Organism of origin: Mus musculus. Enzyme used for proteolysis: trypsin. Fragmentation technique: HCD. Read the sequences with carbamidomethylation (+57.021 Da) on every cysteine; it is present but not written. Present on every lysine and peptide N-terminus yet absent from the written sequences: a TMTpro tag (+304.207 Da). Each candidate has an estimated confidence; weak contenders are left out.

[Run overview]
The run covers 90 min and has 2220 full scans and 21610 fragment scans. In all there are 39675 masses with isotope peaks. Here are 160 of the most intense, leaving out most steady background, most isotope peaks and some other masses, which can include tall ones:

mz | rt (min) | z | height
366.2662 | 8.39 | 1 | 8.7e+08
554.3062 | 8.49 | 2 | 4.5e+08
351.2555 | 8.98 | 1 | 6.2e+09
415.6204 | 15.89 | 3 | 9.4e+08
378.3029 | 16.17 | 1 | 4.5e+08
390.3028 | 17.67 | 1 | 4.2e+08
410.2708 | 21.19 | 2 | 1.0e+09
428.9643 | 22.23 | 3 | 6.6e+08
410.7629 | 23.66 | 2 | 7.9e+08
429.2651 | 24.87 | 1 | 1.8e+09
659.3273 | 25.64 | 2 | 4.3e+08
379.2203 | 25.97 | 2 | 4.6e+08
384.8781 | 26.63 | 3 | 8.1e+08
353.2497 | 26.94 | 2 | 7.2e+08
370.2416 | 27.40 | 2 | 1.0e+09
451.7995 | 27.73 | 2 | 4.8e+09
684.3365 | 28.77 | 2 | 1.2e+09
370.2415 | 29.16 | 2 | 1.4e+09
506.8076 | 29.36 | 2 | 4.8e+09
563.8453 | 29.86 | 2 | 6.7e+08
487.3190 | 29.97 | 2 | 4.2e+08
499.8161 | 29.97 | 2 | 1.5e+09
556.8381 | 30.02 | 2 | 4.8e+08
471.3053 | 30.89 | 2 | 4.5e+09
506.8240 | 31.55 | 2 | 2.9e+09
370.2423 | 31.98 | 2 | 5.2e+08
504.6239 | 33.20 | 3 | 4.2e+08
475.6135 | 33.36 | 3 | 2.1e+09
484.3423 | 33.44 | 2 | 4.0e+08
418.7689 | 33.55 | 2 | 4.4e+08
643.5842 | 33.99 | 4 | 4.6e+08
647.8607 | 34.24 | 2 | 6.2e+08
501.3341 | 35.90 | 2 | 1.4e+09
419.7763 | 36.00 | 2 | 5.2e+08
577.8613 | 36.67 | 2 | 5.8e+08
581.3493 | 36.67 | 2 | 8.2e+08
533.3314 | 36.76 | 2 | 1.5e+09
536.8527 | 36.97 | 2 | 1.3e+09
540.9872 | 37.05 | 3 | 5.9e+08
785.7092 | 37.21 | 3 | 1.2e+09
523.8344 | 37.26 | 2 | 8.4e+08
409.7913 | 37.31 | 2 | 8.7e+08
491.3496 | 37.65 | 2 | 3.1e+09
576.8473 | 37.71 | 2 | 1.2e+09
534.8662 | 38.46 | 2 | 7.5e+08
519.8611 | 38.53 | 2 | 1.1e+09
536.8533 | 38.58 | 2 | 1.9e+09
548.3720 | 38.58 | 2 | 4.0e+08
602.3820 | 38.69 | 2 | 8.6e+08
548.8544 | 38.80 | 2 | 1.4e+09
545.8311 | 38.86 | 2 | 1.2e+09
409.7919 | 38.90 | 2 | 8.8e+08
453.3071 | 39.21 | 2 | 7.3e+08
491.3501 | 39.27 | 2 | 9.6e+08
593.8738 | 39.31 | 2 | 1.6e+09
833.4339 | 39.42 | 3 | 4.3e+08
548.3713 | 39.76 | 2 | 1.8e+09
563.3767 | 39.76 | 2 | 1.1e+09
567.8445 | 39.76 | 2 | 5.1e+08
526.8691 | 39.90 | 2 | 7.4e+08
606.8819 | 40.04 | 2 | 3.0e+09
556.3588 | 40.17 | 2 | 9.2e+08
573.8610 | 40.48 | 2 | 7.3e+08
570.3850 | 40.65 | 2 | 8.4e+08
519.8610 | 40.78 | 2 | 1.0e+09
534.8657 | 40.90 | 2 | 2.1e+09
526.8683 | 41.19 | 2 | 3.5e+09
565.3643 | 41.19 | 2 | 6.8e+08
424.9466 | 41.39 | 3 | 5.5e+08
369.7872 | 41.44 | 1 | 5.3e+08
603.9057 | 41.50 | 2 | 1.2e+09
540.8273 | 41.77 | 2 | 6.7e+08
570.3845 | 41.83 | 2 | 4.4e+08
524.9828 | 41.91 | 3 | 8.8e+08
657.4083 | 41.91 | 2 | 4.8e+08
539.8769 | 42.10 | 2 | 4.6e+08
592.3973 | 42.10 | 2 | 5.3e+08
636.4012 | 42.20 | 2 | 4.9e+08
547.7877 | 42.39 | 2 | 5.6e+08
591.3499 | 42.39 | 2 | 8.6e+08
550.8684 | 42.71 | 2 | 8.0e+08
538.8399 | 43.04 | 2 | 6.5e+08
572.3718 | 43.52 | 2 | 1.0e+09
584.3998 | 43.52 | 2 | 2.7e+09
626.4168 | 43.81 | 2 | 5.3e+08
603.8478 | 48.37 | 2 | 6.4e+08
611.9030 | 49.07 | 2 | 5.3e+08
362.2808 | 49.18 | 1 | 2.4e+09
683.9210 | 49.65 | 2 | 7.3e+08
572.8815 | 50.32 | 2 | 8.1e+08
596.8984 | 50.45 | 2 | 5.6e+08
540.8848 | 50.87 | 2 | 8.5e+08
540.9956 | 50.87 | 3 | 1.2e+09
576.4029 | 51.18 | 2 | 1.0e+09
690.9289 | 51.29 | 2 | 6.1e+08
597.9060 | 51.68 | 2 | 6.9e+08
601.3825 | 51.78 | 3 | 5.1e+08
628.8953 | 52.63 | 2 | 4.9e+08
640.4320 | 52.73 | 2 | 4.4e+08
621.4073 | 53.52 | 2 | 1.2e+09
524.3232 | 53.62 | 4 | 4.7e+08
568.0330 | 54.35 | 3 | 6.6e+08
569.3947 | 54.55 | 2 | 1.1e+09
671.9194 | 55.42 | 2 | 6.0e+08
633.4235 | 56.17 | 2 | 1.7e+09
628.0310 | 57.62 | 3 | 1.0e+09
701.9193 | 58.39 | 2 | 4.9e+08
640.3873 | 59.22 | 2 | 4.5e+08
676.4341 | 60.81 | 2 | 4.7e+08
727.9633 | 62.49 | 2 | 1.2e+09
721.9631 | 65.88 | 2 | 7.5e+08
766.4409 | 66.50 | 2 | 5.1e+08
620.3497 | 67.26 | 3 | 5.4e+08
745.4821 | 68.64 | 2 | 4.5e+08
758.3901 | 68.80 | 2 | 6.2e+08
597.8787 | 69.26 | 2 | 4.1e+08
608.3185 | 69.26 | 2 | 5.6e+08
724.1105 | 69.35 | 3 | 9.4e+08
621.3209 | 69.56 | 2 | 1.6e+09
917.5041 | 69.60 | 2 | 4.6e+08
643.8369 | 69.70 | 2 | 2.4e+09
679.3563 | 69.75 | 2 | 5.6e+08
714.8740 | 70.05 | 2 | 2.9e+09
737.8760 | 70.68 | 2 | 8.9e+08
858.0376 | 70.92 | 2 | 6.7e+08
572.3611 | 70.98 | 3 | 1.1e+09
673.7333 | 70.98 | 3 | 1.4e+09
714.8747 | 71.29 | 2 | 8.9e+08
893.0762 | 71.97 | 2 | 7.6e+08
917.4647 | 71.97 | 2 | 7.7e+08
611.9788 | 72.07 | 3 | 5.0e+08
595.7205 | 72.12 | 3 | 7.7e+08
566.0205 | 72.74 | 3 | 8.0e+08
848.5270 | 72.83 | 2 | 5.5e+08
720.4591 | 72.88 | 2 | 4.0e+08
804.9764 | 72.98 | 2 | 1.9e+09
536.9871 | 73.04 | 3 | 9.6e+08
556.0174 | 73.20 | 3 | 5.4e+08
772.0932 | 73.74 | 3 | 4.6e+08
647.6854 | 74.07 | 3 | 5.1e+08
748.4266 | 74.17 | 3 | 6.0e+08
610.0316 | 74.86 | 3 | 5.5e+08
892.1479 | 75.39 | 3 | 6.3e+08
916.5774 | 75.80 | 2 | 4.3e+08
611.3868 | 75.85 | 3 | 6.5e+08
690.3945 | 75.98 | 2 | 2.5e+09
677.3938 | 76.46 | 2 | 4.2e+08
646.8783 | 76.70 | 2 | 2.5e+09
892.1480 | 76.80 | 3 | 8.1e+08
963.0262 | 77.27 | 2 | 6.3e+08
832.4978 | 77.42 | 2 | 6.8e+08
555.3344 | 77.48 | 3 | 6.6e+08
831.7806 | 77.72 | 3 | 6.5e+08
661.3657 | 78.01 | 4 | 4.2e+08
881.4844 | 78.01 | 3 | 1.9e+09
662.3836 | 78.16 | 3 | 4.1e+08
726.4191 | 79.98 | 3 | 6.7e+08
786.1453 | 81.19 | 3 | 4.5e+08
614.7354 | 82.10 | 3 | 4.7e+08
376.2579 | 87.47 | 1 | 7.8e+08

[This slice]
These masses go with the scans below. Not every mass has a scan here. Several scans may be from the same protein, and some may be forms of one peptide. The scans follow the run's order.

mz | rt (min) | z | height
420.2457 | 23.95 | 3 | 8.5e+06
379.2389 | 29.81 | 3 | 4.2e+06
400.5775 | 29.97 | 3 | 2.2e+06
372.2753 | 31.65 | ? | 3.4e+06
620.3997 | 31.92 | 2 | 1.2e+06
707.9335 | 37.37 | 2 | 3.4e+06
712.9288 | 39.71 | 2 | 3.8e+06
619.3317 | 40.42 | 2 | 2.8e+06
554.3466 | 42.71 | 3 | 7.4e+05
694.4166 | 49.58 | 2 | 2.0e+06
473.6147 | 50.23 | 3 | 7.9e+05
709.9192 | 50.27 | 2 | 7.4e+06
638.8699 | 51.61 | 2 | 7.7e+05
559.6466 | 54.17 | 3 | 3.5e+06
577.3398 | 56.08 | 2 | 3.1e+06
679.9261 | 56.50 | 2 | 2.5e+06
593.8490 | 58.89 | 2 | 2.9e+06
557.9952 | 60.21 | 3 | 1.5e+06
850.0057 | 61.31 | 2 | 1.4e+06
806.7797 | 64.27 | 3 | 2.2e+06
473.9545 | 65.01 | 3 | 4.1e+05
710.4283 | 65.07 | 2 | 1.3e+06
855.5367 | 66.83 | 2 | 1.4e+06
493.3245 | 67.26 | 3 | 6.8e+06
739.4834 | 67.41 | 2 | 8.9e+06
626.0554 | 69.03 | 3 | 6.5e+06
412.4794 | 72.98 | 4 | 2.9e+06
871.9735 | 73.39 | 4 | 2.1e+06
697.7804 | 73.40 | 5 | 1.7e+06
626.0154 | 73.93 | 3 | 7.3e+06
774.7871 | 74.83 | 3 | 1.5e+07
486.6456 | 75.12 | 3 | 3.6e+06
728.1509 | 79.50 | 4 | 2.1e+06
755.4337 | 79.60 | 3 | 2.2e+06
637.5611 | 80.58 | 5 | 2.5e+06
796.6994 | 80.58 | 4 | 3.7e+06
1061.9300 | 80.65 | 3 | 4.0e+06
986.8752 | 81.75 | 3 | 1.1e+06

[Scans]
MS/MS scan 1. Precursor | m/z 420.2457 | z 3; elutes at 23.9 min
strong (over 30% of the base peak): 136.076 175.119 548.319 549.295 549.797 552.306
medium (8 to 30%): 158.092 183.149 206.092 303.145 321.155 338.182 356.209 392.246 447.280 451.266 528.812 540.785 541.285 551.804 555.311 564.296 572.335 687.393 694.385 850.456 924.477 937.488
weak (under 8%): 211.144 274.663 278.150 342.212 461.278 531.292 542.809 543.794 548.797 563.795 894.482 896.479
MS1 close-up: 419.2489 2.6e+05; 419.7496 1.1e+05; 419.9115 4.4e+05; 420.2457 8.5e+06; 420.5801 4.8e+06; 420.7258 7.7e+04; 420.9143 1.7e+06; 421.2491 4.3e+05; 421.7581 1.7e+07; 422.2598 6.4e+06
Identified fragments: y4 = 548.319, Imm-Y = 136.076, y1 = 175.119, b1 = 392.246, y6-NH3 = 850.456, y2 = 338.182, b3^2 = 356.209, internal PI-CO = 183.149, y1-NH3 = 158.092, y2-NH3 = 321.155, b3-NH3 = 694.385, y3 = 451.266, b2 = 555.311, y5-NH3 = 687.393, internal PI = 211.144, y4-NH3 = 531.292, y4^2 = 274.663, b6^2 = 542.809, b5^2 = 461.278
Proposed sequence: SYRPIYR (confidence 0.99)

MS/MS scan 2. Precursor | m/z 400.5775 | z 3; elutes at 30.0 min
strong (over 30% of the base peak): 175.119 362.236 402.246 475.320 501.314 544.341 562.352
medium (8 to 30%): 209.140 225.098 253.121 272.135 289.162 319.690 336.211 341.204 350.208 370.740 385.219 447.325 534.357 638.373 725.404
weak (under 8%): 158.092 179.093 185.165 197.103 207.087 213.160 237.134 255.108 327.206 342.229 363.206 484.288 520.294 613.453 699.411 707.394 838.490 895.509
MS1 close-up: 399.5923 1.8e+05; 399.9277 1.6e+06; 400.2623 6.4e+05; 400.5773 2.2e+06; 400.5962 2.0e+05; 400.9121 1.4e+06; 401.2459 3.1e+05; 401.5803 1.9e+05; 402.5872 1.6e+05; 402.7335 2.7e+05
Identified fragments: y4 = 501.314, b3 = 562.352, y3 = 402.246, b2 = 475.320, b1 = 362.236, y1 = 175.119, b3-H2O = 544.341, y6 = 725.404, y5 = 638.373, y2-NH3 = 272.135, b4^2 = 350.208, y5^2 = 319.690, a2 = 447.325, a3 = 534.357, y2 = 289.162, b4-H2O^2 = 341.204, y3-NH3 = 385.219, internal HV-CO = 209.140, internal SH = 225.098, b4 = 699.411, y7 = 838.490, internal HV = 237.134, internal SH-CO = 197.103, y1-NH3 = 158.092, y4-NH3 = 484.288, internal VL-CO = 185.165, internal SH-H2O = 207.087, y6-H2O = 707.394, internal VL = 213.160, y6^2 = 363.206
Proposed sequence: GLSHVLNR (confidence 0.99)

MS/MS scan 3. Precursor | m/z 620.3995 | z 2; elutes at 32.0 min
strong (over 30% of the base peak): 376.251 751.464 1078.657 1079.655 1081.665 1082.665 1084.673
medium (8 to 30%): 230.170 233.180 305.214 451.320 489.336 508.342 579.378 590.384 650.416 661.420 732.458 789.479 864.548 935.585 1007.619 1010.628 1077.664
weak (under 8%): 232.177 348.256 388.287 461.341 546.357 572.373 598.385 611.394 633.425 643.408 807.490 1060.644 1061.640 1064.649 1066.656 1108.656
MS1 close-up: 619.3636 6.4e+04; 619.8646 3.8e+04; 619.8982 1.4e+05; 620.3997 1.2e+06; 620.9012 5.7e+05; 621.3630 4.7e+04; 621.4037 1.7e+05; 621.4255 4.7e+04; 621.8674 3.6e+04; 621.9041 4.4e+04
Identified fragments: y5 = 751.464, b1 = 376.251, y6 = 864.548, y3 = 579.378, b5 = 732.458, y2 = 508.342, b2 = 489.336, y4 = 650.416, b3 = 590.384, b4 = 661.420, y1 = 451.320, whole tag = 305.214, b6 = 789.479, prec-H2O^2 = 611.394, a1 = 348.256, b4-H2O = 643.408, a2 = 461.341, a4 = 633.425, b3-H2O = 572.373
Proposed sequence: ALTAAGK (confidence 0.99)

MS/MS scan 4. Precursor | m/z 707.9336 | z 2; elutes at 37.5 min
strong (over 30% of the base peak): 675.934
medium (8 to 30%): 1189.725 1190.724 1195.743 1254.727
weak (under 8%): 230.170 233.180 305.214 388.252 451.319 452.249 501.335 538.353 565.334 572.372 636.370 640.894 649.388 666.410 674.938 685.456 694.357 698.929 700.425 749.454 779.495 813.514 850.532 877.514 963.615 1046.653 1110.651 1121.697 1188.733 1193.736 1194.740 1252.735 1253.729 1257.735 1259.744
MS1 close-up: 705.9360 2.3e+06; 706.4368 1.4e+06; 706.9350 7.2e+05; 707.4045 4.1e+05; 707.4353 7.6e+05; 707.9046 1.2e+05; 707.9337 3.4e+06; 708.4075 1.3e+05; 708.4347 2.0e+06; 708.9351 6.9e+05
Identified fragments: prec-CH4SO^2 = 675.934, y3 = 666.410, y6 = 963.615, y2 = 538.353, y5 = 850.532, y4 = 779.495, b4-CH4SO = 685.456, b3-CH4SO = 572.372, y1 = 451.319, b3 = 636.370, b4 = 749.454, b1 = 452.249, whole tag = 305.214, prec-H2O^2 = 698.929, b5 = 877.514, b2 = 565.334, b2-CH4SO = 501.335, b5-CH4SO = 813.514, y3-NH3 = 649.388
Proposed sequence: M[Oxidation]LAIQSK (confidence 0.99)

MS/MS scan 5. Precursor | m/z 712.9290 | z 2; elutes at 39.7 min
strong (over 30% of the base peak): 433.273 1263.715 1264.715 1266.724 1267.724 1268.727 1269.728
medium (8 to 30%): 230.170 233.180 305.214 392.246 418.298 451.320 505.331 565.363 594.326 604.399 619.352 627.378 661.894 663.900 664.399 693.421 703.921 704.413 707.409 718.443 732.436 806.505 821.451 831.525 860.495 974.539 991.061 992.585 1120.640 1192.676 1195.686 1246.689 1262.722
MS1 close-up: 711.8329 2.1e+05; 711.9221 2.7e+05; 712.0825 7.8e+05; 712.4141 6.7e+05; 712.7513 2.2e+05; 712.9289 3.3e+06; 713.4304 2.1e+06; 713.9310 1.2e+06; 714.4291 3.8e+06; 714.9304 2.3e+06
Identified fragments: b1 = 433.273, prec-NH3^2 = 704.413, y6 = 992.585, y4 = 693.421, y3 = 565.363, b3 = 732.436, b2 = 619.352, prec-H2O^2 = 703.921, b4 = 860.495, whole tag = 305.214, y1 = 451.320, y5 = 806.505, b6 = 974.539
Proposed sequence: QWIQGGK (confidence 0.98)

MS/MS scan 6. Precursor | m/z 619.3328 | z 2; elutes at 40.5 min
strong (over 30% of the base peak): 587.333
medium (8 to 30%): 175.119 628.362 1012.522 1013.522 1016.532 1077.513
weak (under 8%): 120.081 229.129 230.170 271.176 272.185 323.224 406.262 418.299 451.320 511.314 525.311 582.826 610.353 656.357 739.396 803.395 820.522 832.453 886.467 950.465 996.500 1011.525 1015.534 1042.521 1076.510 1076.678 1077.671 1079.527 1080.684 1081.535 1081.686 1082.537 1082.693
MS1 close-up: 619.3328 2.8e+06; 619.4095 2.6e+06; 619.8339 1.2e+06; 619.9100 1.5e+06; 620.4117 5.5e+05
Identified fragments: prec-CH4SO^2 = 587.333, y1 = 175.119, a3 = 628.362, Imm-F = 120.081, b3 = 656.357, b5-CH4SO = 886.467, b4-CH4SO = 739.396, b4 = 803.395, b5 = 950.465, y2-NH3 = 271.176, b1 = 406.262
Proposed sequence: TSYM[Oxidation]FLR (confidence 0.80)

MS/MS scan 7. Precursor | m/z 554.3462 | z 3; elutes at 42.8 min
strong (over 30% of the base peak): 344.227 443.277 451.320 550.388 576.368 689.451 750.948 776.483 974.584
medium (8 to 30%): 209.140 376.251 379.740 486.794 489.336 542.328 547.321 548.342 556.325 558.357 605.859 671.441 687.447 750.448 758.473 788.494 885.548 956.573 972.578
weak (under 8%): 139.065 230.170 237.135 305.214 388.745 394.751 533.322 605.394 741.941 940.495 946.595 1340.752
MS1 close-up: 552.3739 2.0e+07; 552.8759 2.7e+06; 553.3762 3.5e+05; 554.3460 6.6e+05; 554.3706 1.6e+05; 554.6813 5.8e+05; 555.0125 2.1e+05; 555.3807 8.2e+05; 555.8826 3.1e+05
Identified fragments: y1 = 451.320, y2 = 550.388, b5 = 776.483, y3^2 = 344.227, b7 = 974.584, b3 = 576.368, b4 = 689.451, y5^2 = 443.277, y3 = 687.447, b8^2 = 556.325, y5 = 885.548, prec-H2O^3 = 548.342, b2 = 489.336, b9^2 = 605.859, b5-H2O = 758.473, b7-H2O = 956.573, y4 = 788.494, b8-H2O^2 = 547.321, b3-H2O = 558.357, y6^2 = 486.794, b1 = 376.251, y6 = 972.578, b4-H2O = 671.441, internal HV-CO = 209.140, internal HV = 237.135, a7 = 946.595, whole tag = 305.214, y4^2 = 394.751
Proposed sequence: ALSISPTHVK (confidence 0.99)

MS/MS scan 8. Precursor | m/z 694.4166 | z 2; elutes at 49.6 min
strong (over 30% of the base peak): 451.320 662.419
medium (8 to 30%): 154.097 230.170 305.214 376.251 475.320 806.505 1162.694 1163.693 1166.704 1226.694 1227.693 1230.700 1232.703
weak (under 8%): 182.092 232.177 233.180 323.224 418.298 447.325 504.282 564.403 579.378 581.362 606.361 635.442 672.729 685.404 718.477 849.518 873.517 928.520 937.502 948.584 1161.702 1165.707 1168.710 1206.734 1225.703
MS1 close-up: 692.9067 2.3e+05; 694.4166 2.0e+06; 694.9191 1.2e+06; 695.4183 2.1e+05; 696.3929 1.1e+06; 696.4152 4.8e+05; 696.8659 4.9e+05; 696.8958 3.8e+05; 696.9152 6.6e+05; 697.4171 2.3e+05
Identified fragments: prec-CH4SO^2 = 662.419, y1 = 451.320, b1 = 376.251, b2 = 475.320, whole tag = 305.214, y6-CH4SO = 948.584, y4-CH4SO = 718.477, y5-CH4SO = 849.518, b3 = 606.361, b6-CH4SO = 873.517, y2 = 564.403, y3 = 635.442, a2 = 447.325
Proposed sequence: AVMM[Oxidation]AIK (confidence 0.95)

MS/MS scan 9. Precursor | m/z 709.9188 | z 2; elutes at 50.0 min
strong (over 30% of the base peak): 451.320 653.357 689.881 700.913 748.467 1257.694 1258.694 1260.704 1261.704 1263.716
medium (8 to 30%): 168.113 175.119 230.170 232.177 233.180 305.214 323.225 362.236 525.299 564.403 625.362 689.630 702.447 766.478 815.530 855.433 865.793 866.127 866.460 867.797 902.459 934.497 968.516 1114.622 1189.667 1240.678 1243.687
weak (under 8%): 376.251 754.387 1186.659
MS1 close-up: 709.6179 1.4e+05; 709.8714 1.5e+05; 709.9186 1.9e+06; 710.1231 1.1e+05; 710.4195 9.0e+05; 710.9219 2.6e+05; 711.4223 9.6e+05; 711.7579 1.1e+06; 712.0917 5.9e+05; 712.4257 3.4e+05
Identified fragments: prec-H2O^2 = 700.913, y1 = 451.320, b5 = 855.433, b6 = 968.516, y2 = 564.403, whole tag = 305.214, b1 = 376.251, b4 = 754.387
Proposed sequence: ACFATIK (confidence 0.95)

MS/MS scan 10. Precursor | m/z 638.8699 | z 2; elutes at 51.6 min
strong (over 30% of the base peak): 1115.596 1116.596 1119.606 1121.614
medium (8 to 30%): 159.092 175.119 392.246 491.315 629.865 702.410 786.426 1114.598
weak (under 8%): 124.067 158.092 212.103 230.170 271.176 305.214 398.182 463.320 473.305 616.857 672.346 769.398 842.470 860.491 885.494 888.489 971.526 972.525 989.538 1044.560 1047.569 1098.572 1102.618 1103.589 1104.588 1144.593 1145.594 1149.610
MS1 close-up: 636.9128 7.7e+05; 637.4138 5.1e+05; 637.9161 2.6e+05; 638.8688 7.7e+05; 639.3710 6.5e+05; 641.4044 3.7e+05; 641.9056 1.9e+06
Identified fragments: y1 = 175.119, y6 = 786.426, b2 = 491.315, b4 = 702.410, Imm-W = 159.092, b1 = 392.246, prec-H2O^2 = 629.865, b6 = 989.538, y7 = 885.494, y6-NH3 = 769.398, b7 = 1102.618, b5 = 888.489, a5 = 860.491, y2-NH3 = 271.176, internal PNW = 398.182, whole tag = 305.214, a2 = 463.320, y5-NH3 = 672.346, b2-H2O = 473.305, b6-H2O = 971.526, y1-NH3 = 158.092
Proposed sequence: SVPNWTLR (confidence 0.99)

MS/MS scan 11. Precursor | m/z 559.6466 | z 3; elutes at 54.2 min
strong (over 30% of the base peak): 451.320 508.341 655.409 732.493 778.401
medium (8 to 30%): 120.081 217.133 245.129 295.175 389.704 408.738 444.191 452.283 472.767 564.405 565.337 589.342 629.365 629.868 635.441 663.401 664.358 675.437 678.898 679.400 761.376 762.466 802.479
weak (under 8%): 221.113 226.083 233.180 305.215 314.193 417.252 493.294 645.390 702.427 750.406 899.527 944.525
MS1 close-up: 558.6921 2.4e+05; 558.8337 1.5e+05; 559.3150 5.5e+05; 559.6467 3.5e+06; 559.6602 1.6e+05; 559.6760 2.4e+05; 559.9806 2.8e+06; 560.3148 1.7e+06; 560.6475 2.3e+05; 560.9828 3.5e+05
Identified fragments: b5 = 778.401, y3 = 655.409, y2 = 508.341, y1 = 451.320, b4 = 664.358, internal PF-CO = 217.133, Imm-F = 120.081, y4 = 802.479, internal PF = 245.129, b5-NH3 = 761.376, b2 = 493.294, whole tag = 305.215, y5 = 899.527, a5 = 750.406
Proposed sequence: TSGNNPFFGK (confidence 0.99)

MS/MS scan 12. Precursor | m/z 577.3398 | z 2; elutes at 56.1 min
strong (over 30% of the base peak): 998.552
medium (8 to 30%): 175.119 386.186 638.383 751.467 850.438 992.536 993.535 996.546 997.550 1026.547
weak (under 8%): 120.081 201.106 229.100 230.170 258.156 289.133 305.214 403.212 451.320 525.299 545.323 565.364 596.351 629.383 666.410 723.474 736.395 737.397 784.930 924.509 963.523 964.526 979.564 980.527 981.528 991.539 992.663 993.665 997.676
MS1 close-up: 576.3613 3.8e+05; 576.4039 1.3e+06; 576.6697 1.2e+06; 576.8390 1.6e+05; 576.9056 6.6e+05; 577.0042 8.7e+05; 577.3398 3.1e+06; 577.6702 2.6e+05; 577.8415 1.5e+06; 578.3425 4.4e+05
Identified fragments: b4 = 751.467, y1 = 175.119, y3-NH3 = 386.186, b3 = 638.383, y3 = 403.212, b2 = 525.299, b6 = 979.564, whole tag = 305.214, y2-NH3 = 289.133, a4 = 723.474, y5 = 629.383
Proposed sequence: GYLLPMR (confidence 0.90)

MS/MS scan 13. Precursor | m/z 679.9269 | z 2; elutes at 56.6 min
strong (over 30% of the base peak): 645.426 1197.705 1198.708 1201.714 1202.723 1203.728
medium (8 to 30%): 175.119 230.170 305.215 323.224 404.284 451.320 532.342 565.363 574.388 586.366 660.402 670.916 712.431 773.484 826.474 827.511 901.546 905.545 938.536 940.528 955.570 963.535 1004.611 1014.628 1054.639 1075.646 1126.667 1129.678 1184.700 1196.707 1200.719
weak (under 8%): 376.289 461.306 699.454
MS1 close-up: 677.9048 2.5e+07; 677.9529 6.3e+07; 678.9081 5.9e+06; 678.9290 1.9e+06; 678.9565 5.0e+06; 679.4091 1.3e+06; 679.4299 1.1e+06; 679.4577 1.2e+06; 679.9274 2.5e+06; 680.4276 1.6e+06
Identified fragments: y8 = 955.570, b5 = 901.546, y1 = 175.119, b3 = 660.402, y8-NH3 = 938.536, whole tag = 305.215, b1 = 404.284, b2 = 532.342, b6 = 1014.628, prec-H2O^2 = 670.916, y7 = 827.511, y5 = 586.366, b4 = 773.484, y6 = 699.454, a1 = 376.289
Proposed sequence: VQQIQLLGR (confidence 0.99)

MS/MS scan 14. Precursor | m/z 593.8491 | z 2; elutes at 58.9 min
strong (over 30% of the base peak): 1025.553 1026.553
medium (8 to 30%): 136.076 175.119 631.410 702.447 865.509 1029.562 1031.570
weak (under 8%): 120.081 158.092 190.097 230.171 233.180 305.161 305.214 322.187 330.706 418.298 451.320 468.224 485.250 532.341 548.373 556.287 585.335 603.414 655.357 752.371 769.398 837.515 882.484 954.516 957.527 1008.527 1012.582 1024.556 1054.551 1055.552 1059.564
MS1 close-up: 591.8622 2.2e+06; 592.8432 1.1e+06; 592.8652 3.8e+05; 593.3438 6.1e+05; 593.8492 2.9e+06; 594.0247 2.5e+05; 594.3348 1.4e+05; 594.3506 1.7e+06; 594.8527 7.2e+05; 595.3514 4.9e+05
Identified fragments: b4 = 702.447, y1 = 175.119, b5 = 865.509, Imm-Y = 136.076, b3 = 631.410, Imm-F = 120.081, b2 = 532.341, y2-NH3 = 305.161, y6 = 769.398, b1 = 418.298, y1-NH3 = 158.092, b6 = 1012.582, y3-NH3 = 468.224, y4 = 556.287, whole tag = 305.214, y6-NH3 = 752.371, y2 = 322.187, a5 = 837.515, y3 = 485.250, prec-NH3^2 = 585.335, y5 = 655.357, a3 = 603.414
Proposed sequence: LNVAYFR (confidence 0.99)

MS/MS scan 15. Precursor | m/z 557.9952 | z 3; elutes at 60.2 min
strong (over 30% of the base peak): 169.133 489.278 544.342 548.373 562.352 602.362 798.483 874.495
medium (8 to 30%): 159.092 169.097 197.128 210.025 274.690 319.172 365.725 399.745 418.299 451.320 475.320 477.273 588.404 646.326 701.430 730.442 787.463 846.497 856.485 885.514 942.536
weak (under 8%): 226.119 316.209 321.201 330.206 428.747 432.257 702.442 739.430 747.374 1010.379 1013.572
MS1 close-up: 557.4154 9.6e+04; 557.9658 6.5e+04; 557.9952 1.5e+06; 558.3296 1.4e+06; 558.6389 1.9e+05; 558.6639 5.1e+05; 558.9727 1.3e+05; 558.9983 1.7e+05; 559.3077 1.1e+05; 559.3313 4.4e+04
Identified fragments: y8 = 798.483, y6 = 602.362, b3 = 562.352, y5 = 489.278, b7 = 874.495, internal PV-CO = 169.133, b3-H2O = 544.342, y10 = 942.536, y7 = 701.430, b6 = 787.463, b5 = 730.442, b7-H2O = 856.485, internal PV = 197.128, y8^2 = 399.745, b2 = 475.320, b1 = 418.299, y3 = 319.172, a7 = 846.497, internal PA = 169.097, y9 = 885.514, y11 = 1013.572, y4 = 432.257, internal PAG = 226.119, a5 = 702.442
Proposed sequence: LGSPAGSPVLGISGR (confidence 0.99)

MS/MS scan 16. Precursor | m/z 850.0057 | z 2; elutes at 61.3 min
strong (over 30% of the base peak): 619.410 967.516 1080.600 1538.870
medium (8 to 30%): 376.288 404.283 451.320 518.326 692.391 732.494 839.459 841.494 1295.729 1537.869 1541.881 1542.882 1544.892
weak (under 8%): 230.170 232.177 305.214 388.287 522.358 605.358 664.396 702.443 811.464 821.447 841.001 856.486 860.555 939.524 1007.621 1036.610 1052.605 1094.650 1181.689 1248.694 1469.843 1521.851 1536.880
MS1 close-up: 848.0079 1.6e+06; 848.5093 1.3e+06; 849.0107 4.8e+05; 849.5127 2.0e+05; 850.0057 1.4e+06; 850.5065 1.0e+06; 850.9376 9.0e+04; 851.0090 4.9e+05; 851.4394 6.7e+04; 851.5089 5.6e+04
Identified fragments: y3 = 619.410, b7 = 1080.600, b6 = 967.516, b1 = 404.283, y1 = 451.320, y4 = 732.494, b5 = 839.459, b4 = 692.391, y9 = 1295.729, prec-NH3^2 = 841.494, a1 = 376.288, b2 = 518.326, a6 = 939.524, b3 = 605.358, a7 = 1052.605, whole tag = 305.214, y5 = 860.555, y6 = 1007.621, b9 = 1248.694, a5 = 811.464, b5-H2O = 821.447, y2 = 522.358, prec-H2O^2 = 841.001, a4 = 664.396, y8 = 1181.689, y7 = 1094.650
Proposed sequence: VNSSFQLPAK (confidence 0.99)

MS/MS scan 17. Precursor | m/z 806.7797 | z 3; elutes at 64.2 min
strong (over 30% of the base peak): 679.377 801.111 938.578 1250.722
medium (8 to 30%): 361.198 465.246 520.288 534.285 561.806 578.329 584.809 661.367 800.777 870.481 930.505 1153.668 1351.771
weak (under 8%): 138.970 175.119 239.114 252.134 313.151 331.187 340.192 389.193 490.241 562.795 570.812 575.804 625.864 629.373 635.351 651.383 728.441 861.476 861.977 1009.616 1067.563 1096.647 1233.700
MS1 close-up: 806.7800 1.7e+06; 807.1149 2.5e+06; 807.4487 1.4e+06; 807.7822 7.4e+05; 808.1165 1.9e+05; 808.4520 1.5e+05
Identified fragments: y12 = 1250.722, b3 = 679.377, prec-NH3^3 = 801.111, y8 = 938.578, b8^2 = 584.809, b7^2 = 534.285, b6 = 930.505, prec-H2O^3 = 800.777, b2 = 578.329, y13 = 1351.771, y17^2 = 870.481, b3-H2O = 661.367, b1 = 465.246, y11 = 1153.668, y17-NH3^2 = 861.977, y9 = 1009.616, internal PPGH = 389.193, y17-H2O^2 = 861.476, y10 = 1096.647, internal PPG = 252.134, internal PPGHT = 490.241, internal HT = 239.114, y5 = 629.373, y6 = 728.441, y12-NH3 = 1233.700, b7 = 1067.563, y12^2 = 625.864, internal PGSA = 313.151, b8-H2O^2 = 575.804, a3 = 651.383, y1 = 175.119
Proposed sequence: CLTPPGHTPGSAPIVININR (confidence 0.99)

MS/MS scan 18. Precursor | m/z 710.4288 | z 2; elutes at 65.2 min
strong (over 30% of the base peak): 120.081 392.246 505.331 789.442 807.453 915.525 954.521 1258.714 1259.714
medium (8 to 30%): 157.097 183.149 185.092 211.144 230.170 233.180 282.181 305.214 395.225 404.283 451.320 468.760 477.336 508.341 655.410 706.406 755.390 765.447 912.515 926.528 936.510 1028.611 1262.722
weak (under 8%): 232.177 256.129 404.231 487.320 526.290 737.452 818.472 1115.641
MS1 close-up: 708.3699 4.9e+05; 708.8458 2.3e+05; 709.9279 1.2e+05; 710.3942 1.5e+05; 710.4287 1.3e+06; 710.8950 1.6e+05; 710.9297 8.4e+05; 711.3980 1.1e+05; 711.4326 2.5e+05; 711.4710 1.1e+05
Identified fragments: y5 = 915.525, b2 = 505.331, b1 = 392.246, Imm-F = 120.081, y3 = 655.410, y2 = 508.341, y1 = 451.320, y6 = 1028.611, a2 = 477.336, b5 = 912.515, b4 = 765.447, whole tag = 305.214, b2-H2O = 487.320, y4 = 818.472, a4 = 737.452
Proposed sequence: SLPYFGK (confidence 0.99)

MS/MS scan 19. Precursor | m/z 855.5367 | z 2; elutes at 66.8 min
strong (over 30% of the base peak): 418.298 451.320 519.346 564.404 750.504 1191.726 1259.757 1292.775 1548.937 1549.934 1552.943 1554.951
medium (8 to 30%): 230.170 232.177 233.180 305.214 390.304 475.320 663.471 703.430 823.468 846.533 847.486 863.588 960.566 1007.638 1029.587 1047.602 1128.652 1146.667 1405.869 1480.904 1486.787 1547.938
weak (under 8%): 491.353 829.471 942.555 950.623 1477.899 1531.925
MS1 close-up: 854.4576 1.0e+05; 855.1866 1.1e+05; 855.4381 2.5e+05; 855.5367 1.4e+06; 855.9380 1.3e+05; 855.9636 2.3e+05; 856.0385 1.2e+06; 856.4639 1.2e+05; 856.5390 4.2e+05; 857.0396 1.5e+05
Identified fragments: y9 = 1191.726, b2 = 519.346, b1 = 418.298, y1 = 451.320, y10 = 1292.775, y2 = 564.404, y4 = 750.504, b10 = 1259.757, b9 = 1146.667, a1 = 390.304, b7 = 960.566, b8 = 1047.602, b6 = 847.486, y3 = 663.471, whole tag = 305.214, b9-H2O = 1128.652, prec-H2O^2 = 846.533, y7 = 1007.638, b4 = 703.430, y5 = 863.588, b8-H2O = 1029.587, a2 = 491.353, b7-H2O = 942.555, b6-H2O = 829.471, y6 = 950.623
Proposed sequence: LTPSGSISVIK (confidence 0.99)

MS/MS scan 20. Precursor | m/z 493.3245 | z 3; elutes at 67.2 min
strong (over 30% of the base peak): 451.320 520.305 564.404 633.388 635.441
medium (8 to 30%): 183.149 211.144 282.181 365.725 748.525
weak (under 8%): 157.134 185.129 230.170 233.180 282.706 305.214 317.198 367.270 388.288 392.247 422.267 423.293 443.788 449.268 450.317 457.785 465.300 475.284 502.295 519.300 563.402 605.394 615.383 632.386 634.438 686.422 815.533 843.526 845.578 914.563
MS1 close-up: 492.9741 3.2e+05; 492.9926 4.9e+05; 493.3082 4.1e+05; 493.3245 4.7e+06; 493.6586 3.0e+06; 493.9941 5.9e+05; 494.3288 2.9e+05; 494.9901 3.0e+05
Identified fragments: b4 = 633.388, y1 = 451.320, b3 = 520.305, y2 = 564.404, y3 = 635.441, internal LP-CO = 183.149, internal LP = 211.144, internal ALP = 282.181, y4 = 748.525, b7 = 914.563, a4 = 605.394, b6 = 843.526, y5^2 = 423.293, b2 = 449.268, y5 = 845.578, internal AL-CO = 157.134, whole tag = 305.214, b3-H2O = 502.295, b4-H2O = 615.383, y2^2 = 282.706, internal AL = 185.129, a6 = 815.533
Proposed sequence: GSALPLAIK (confidence 0.99)

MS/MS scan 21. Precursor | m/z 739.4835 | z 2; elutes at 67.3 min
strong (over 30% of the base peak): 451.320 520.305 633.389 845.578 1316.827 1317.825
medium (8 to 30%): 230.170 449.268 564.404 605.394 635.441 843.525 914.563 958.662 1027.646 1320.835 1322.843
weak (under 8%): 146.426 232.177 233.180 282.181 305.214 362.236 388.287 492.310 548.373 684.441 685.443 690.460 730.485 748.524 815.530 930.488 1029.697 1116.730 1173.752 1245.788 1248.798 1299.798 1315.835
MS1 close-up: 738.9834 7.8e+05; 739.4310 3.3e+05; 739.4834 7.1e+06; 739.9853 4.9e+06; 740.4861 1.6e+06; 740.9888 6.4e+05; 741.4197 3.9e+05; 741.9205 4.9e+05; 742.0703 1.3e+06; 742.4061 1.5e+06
Same neutral mass as scan 20, at another charge and at about the same time. Recurring here: scan 20's b4, b6, b7, y1, y2, y3, y4 and y5.
Identified fragments: y5 = 845.578, b4 = 633.389, b3 = 520.305, y1 = 451.320, b7 = 914.563, y3 = 635.441, b8 = 1027.646, y2 = 564.404, b6 = 843.525, a4 = 605.394, y6 = 958.662, b2 = 449.268, a3 = 492.310, b1 = 362.236, whole tag = 305.214, prec-H2O^2 = 730.485, y7 = 1029.697, internal ALP = 282.181, y4 = 748.524, y8 = 1116.730, a6 = 815.530
Proposed sequence: GSALPLAIK (confidence 0.99)

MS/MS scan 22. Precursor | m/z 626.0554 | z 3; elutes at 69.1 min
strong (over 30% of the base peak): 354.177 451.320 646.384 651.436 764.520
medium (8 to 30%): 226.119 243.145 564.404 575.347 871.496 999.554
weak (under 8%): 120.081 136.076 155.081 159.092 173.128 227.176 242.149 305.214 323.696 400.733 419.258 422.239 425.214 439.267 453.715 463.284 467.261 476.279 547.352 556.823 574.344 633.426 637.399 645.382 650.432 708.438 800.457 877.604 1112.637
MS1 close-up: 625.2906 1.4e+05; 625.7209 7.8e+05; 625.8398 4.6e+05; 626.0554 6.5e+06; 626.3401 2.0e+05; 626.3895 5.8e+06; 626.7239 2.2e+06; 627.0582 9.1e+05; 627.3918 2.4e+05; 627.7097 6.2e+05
Identified fragments: b4 = 646.384, y1 = 451.320, y3 = 651.436, internal PGAQ = 354.177, y4 = 764.520, b8 = 999.554, y2 = 564.404, b3 = 575.347, b7 = 871.496, internal APG = 226.119, internal PGAQI = 467.261, internal PG = 155.081, b6 = 800.457, y5 = 877.604, b9 = 1112.637, a3 = 547.352, b2 = 476.279, whole tag = 305.214, y3-H2O = 633.426, internal QI = 242.149, internal IL = 227.176, b1 = 419.258
Proposed sequence: NGVAPGAQILSIK (confidence 0.99)

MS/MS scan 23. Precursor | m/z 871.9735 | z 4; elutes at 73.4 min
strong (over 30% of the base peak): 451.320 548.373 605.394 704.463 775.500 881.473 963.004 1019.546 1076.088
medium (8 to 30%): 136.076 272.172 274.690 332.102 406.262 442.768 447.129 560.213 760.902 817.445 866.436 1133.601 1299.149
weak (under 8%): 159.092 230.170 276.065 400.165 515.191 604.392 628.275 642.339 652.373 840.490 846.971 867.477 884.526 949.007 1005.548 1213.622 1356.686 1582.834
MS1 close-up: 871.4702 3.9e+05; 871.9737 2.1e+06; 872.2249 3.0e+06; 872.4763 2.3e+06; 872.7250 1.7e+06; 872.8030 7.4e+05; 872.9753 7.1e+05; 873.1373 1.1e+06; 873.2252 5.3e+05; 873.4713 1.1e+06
Identified fragments: y3 = 605.394, b14^2 = 963.004, b13^2 = 881.473, y2 = 548.373, b15^2 = 1019.546, y5 = 775.500, y1 = 451.320, y4 = 704.463, b16^2 = 1076.088, b1 = 406.262, b17^2 = 1133.601, b5^2 = 442.768, b12^2 = 817.445, internal DCNG = 447.129, Imm-Y = 136.076, b11^2 = 760.902, b20^2 = 1299.149, y2^2 = 274.690, internal CNG = 332.102, b5 = 884.526, b9^2 = 652.373, prec-H2O^4 = 867.477, internal DC = 276.065, b18^2 = 1213.622
Proposed sequence: TPPQRPPPQGCLQYILDCNGIAVGPK (confidence 0.99)

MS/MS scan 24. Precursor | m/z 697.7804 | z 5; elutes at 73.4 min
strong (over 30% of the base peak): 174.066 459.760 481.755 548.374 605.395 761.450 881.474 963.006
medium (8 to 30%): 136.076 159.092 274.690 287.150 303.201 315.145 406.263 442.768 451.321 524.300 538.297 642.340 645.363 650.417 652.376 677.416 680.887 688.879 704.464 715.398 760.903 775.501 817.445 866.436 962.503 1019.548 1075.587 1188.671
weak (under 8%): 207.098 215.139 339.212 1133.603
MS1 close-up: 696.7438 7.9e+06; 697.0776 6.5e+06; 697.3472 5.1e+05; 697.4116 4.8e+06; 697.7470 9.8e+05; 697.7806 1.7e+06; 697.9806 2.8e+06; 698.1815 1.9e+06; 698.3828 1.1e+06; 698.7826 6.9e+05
Same neutral mass as scan 23, at another charge and at about the same time. Shared peaks include scan 23's b15^2, b17^2, y1, y2, y2^2, y3, y4 and y5.
Identified fragments: y3 = 605.395, b13^2 = 881.474, y2 = 548.374, b14^2 = 963.006, b11^2 = 760.903, y1 = 451.321, Imm-Y = 136.076, y2^2 = 274.690, y23^3 = 962.503, b5^2 = 442.768, b15^2 = 1019.548, y5 = 775.501, b12^2 = 817.445, y11-H2O^2 = 715.398, y4 = 704.464, b9^2 = 652.376, b10^2 = 680.887, y3^2 = 303.201, b1 = 406.263, b17^2 = 1133.603
Proposed sequence: TPPQRPPPQGCLQYILDCNGIAVGPK (confidence 0.99)

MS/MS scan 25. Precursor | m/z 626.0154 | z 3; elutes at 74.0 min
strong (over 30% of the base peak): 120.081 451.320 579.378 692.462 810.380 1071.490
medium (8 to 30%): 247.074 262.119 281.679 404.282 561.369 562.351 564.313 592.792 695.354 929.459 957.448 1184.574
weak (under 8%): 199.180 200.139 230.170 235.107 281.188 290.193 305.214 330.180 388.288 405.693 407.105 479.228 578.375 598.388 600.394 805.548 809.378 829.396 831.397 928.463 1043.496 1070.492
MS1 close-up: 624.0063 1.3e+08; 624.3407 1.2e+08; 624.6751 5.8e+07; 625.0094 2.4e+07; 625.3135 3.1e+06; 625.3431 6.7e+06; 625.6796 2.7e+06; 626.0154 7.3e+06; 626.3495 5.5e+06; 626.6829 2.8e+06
Identified fragments: b6 = 1071.490, b4 = 810.380, y2 = 579.378, Imm-F = 120.081, y1 = 451.320, y3 = 692.462, y2-NH3 = 562.351, b2 = 564.313, b5 = 957.448, b1 = 404.282, b7 = 1184.574, b3 = 695.354, internal FN = 262.119, a5 = 929.459, y2-H2O = 561.369, y2-NH3^2 = 281.679, internal MD = 247.074, a6 = 1043.496, whole tag = 305.214, internal CMD = 407.105, y4 = 805.548, y2^2 = 290.193
Proposed sequence: VCMDFNIIQK (confidence 0.99)

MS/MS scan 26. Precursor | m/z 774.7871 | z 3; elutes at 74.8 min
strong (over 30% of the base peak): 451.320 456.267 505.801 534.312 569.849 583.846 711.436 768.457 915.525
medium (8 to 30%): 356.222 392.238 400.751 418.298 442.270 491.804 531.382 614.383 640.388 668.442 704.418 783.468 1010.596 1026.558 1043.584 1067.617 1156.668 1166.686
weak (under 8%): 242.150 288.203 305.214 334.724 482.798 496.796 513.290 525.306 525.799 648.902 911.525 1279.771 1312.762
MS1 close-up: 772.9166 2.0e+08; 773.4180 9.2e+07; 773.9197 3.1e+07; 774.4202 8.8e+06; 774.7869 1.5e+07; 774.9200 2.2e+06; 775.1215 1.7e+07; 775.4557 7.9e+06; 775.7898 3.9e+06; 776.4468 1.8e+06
Identified fragments: b7^2 = 534.312, y4 = 768.457, b8^2 = 583.846, b5^2 = 456.267, y3 = 711.436, y5 = 915.525, y1 = 451.320, b6^2 = 505.801, b4^2 = 392.238, b2 = 531.382, b4 = 783.468, b9^2 = 640.388, b10^2 = 704.418, y6-NH3 = 1026.558, y2 = 614.383, y6 = 1043.584, b1 = 418.298, y3^2 = 356.222, b8 = 1166.686, y7 = 1156.668, b3 = 668.442, b7 = 1067.617, b6 = 1010.596, b5 = 911.525, b9 = 1279.771, b3^2 = 334.724, b6-H2O^2 = 496.796, b7-H2O^2 = 525.306, internal IQ = 242.150, b7-NH3^2 = 525.799, whole tag = 305.214, y9 = 1312.762
Proposed sequence: LLHDQVGVIQFGPYK (confidence 0.99)

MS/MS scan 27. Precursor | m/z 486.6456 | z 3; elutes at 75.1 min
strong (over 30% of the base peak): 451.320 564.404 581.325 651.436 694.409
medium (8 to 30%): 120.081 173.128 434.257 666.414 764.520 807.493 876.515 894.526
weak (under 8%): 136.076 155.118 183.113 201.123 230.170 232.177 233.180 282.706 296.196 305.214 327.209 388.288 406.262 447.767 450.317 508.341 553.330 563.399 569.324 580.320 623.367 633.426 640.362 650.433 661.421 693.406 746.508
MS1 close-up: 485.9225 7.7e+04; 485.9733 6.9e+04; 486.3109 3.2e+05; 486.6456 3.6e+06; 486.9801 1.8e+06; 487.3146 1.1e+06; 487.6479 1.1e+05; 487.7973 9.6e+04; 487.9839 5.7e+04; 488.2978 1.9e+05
Identified fragments: b3 = 694.409, y1 = 451.320, b2 = 581.325, y3 = 651.436, y2 = 564.404, b5-H2O = 876.515, internal LS-CO = 173.128, b1 = 434.257, b4 = 807.493, a3 = 666.414, Imm-F = 120.081, y4 = 764.520, b5 = 894.526, a2 = 553.330, internal LS = 201.123, whole tag = 305.214, internal LS-H2O = 183.113, y2^2 = 282.706, y3-H2O = 633.426, y4-H2O = 746.508, a1 = 406.262
Proposed sequence: EFILSLK (confidence 0.98)

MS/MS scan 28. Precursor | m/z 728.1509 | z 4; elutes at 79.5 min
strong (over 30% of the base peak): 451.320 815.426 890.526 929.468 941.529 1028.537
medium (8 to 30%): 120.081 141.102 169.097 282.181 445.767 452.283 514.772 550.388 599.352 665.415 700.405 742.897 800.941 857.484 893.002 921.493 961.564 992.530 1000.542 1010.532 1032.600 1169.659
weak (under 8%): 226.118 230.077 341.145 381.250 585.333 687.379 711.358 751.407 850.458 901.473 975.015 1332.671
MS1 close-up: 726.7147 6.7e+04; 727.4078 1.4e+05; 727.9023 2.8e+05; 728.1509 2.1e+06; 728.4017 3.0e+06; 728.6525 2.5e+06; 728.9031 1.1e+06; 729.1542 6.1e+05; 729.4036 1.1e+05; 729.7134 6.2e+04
Identified fragments: b5 = 929.468, y15^2 = 941.529, y5 = 890.526, b6 = 1028.537, b4 = 815.426, y1 = 451.320, y5^2 = 445.767, internal PA = 169.097, b2 = 599.352, y2 = 550.388, y6 = 961.564, y3 = 665.415, b1 = 452.283, internal PAL = 282.181, internal PA-CO = 141.102, y12^2 = 800.941, b3 = 700.405, b16^2 = 1010.532, y7 = 1032.600, a6 = 1000.542, y13^2 = 857.484, y11-NH3^2 = 742.897, Imm-F = 120.081, y14^2 = 893.002, y8 = 1169.659, internal DN = 230.077, y10^2 = 687.379, a5 = 901.473, internal PQ = 226.118, b15^2 = 975.015, y11^2 = 751.407, internal VPAL = 381.250, internal PQD = 341.145, y8^2 = 585.333
Proposed sequence: FFTDNVPALVQGFHAAPQDVK (confidence 0.99)

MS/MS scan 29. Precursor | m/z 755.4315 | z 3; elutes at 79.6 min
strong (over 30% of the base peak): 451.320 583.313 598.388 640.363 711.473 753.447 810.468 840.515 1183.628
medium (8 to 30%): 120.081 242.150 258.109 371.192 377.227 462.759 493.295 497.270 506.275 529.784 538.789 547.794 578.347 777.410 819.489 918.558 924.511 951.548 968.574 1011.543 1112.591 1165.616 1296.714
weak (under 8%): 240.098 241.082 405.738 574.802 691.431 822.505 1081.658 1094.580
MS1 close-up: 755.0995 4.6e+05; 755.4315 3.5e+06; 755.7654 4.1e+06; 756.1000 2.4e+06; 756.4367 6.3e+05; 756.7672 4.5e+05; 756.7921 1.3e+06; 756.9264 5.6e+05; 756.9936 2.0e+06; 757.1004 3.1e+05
Identified fragments: y2 = 598.388, y1 = 451.320, b4 = 753.447, b3 = 640.363, y3 = 711.473, b9 = 1183.628, y4 = 840.515, b5 = 810.468, y5 = 968.574, b6 = 924.511, internal QE = 258.109, b10 = 1296.714, Imm-F = 120.081, internal IQE = 371.192, y5-NH3 = 951.548, b8 = 1112.591, internal IQ = 242.150, b7 = 1011.543, b9-H2O = 1165.616, b2 = 493.295, b8-H2O = 1094.580, y6 = 1081.658, y4-H2O = 822.505, internal QE-H2O = 240.098
Proposed sequence: STFIGNSTAIQELFK (confidence 0.99)

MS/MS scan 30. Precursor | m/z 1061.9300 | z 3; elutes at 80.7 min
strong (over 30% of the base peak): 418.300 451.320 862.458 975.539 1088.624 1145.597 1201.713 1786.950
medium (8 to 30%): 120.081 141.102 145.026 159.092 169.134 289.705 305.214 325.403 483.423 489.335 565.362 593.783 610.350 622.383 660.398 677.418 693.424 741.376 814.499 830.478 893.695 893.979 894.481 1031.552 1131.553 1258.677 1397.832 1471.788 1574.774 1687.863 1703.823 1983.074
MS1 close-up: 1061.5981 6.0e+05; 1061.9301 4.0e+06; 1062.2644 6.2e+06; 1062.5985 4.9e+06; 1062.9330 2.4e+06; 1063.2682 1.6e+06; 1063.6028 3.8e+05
Identified fragments: b6 = 862.458, b8 = 1088.624, b9 = 1201.713, b7 = 975.539, y9 = 1145.597, y1 = 451.320, y15 = 1786.950, b1 = 418.300, y4 = 693.424, b11 = 1397.832, y10 = 1258.677, y8 = 1031.552, Imm-F = 120.081, y3 = 622.383, b2 = 489.335, y15^2 isotope = 894.481, y17 = 1983.074, b4 = 660.398, y15^2 = 893.979, y5 = 830.478, y12 = 1471.788, whole tag = 305.214, y2 = 565.362
Proposed sequence: LAGNSDLILPVPAFNVINGGSHAGNK (confidence 0.99)

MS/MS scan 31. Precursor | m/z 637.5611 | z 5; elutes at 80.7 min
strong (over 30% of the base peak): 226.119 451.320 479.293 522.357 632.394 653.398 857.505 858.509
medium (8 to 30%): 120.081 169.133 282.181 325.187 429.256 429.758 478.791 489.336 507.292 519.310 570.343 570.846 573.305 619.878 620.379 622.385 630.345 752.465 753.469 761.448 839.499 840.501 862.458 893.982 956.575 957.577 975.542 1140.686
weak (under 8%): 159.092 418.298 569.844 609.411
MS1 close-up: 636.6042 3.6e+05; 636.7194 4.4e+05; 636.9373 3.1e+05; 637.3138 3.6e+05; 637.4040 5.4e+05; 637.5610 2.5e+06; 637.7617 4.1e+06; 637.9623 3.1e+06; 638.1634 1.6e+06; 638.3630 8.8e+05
The same neutral mass as scan 30, at another charge and at about the same time. The peaks in common include scan 30's b1, b2, b6, b7, y1, y3 and y15^2.
Identified fragments: y1 = 451.320, b6 = 862.458, b7 = 975.542, y15^2 = 893.982, b2 = 489.336, y9^2 = 573.305, Imm-F = 120.081, y3 = 622.385, b1 = 418.298
Proposed sequence: LAGNSDLILPVPAFNVINGGSHAGNK (confidence 0.90)

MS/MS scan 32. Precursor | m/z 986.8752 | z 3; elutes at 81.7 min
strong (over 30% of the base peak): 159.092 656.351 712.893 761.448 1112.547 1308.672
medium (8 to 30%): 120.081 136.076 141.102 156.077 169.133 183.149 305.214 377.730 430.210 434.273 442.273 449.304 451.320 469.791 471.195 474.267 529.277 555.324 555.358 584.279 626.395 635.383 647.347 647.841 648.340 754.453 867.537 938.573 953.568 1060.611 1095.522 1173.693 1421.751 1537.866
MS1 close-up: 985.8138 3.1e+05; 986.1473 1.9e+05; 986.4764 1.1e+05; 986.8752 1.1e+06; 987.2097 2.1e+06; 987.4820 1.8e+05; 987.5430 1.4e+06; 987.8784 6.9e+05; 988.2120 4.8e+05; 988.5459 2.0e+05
Identified fragments: b10^2 = 656.351, y13 = 1308.672, y11 = 1112.547, b11^2 = 712.893, b4^2 = 377.730, b4 = 754.453, b5 = 867.537, y14 = 1421.751, b2 = 555.358, internal FNVI = 474.267, y1 = 156.077, b1 = 442.273, b3 = 626.395, y6 = 584.279, y11-NH3 = 1095.522, Imm-F = 120.081, b12 = 1537.866, y5 = 471.195, b6^2 = 469.791, b10-NH3^2 isotope = 648.340, b6 = 938.573, b5^2 = 434.273, internal PAFNV = 529.277, whole tag = 305.214, b10-H2O^2 = 647.347, b8^2 = 555.324, internal PAFN = 430.210, b10-NH3^2 = 647.841
Proposed sequence: HIAQLAGNSDLILPVPAFNVINGGSH (confidence 0.99)

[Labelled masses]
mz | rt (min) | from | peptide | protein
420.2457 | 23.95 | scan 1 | SYRPIYR | Copa
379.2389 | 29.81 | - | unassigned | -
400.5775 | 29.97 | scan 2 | GLSHVLNR | Mms19
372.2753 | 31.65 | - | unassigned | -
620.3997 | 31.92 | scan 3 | ALTAAGK | Atp5f1c
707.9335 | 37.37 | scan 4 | M[Oxidation]LAIQSK | Tubb3
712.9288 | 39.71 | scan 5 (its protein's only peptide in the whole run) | QWIQGGK | Man1b1 (rests on one peptide)
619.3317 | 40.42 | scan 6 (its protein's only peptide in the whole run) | TSYM[Oxidation]FLR (uncertain) | Pdk3, if the peptide is right (rests on one peptide)
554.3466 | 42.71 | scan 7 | ALSISPTHVK | Ttc7b
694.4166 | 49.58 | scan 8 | AVMM[Oxidation]AIK | Iars1
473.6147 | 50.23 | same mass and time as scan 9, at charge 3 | ACFATIK | Idh3a
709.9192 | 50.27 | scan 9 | ACFATIK | Idh3a
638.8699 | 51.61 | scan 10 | SVPNWTLR | Tpp2
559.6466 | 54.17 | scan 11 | TSGNNPFFGK | Dop1b
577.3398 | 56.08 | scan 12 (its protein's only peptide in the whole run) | GYLLPMR | Sytl4 (rests on one peptide)
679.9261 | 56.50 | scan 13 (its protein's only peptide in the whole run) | VQQIQLLGR | Gopc (rests on one peptide)
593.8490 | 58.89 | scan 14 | LNVAYFR | Trrap
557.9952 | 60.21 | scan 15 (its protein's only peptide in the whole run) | LGSPAGSPVLGISGR | Dgkq (rests on one peptide)
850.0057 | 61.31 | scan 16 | VNSSFQLPAK | Inpp5j
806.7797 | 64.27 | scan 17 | CLTPPGHTPGSAPIVININR | Plxna1
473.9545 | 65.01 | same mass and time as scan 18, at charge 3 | SLPYFGK | Dop1b
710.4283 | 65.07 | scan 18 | SLPYFGK | Dop1b
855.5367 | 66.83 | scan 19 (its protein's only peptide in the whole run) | LTPSGSISVIK | Ppip5k2 (rests on one peptide)
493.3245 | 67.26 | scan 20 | GSALPLAIK | Plxna1 (or a close relative)
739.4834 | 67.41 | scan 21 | GSALPLAIK | Plxna1 (or a close relative)
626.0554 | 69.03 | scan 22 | NGVAPGAQILSIK | Tpp2
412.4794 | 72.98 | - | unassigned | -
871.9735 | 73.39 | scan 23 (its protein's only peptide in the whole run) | TPPQRPPPQGCLQYILDCNGIAVGPK | Syn2 (rests on one peptide)
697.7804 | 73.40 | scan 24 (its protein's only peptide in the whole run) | TPPQRPPPQGCLQYILDCNGIAVGPK | Syn2 (rests on one peptide)
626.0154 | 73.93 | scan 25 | VCMDFNIIQK | Iars1
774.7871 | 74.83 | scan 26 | LLHDQVGVIQFGPYK | Copa
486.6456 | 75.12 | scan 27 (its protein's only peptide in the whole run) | EFILSLK | Nln (rests on one peptide)
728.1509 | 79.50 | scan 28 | FFTDNVPALVQGFHAAPQDVK | Mms19
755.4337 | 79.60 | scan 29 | STFIGNSTAIQELFK | Tubb3 (or a close relative)
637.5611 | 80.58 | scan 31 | LAGNSDLILPVPAFNVINGGSHAGNK | Eno2
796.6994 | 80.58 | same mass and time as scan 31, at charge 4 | LAGNSDLILPVPAFNVINGGSHAGNK | Eno2
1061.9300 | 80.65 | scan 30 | LAGNSDLILPVPAFNVINGGSHAGNK | Eno2
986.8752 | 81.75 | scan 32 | HIAQLAGNSDLILPVPAFNVINGGSH | Eno2

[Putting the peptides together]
- Scans 1 and 26: 2 peptides of Coatomer subunit alpha (Copa, Q8CIE6). These scans cover residues 942-956 and 1172-1178 of its 1224 residues.
- Scans 2 and 28: 2 peptides of MMS19 nucleotide excision repair protein homolog (Mms19, Q9D071). These scans cover residues 869-889 and 895-902 of its 1031 residues.
- Scans 4 and 29: 2 peptides of Tubulin beta-3 chain (Tubb3, Q9ERD7). These scans cover residues 330-336 and 365-379 of its 450 residues. 1 of the peptides could also come from a close relative.
- Scans 8 and 25: 2 peptides of Isoleucine--tRNA ligase, cytoplasmic (Iars1, Q8BU30). These scans cover residues 335-344 and 911-917 of its 1262 residues.
- Scans 10 and 22: 2 peptides of Tripeptidyl-peptidase 2 (Tpp2, Q64514). These scans cover residues 283-295 and 433-440 of its 1262 residues.
- Scans 11 and 18: 2 peptides of Protein DOP1B (Dop1b, Q3UHQ6). These scans cover residues 838-847 and 1525-1531 of its 2295 residues.
- Scans 17, 20 and 21: 2 peptides of Plexin-A1 (Plxna1, P70206). These scans cover residues 1011-1030 and 1706-1714 of its 1894 residues. 1 of the peptides could also come from a close relative.
- Scans 30, 31 and 32: 2 peptides of Gamma-enolase (Eno2, P17183). These scans cover residues 133-162 of its 434 residues.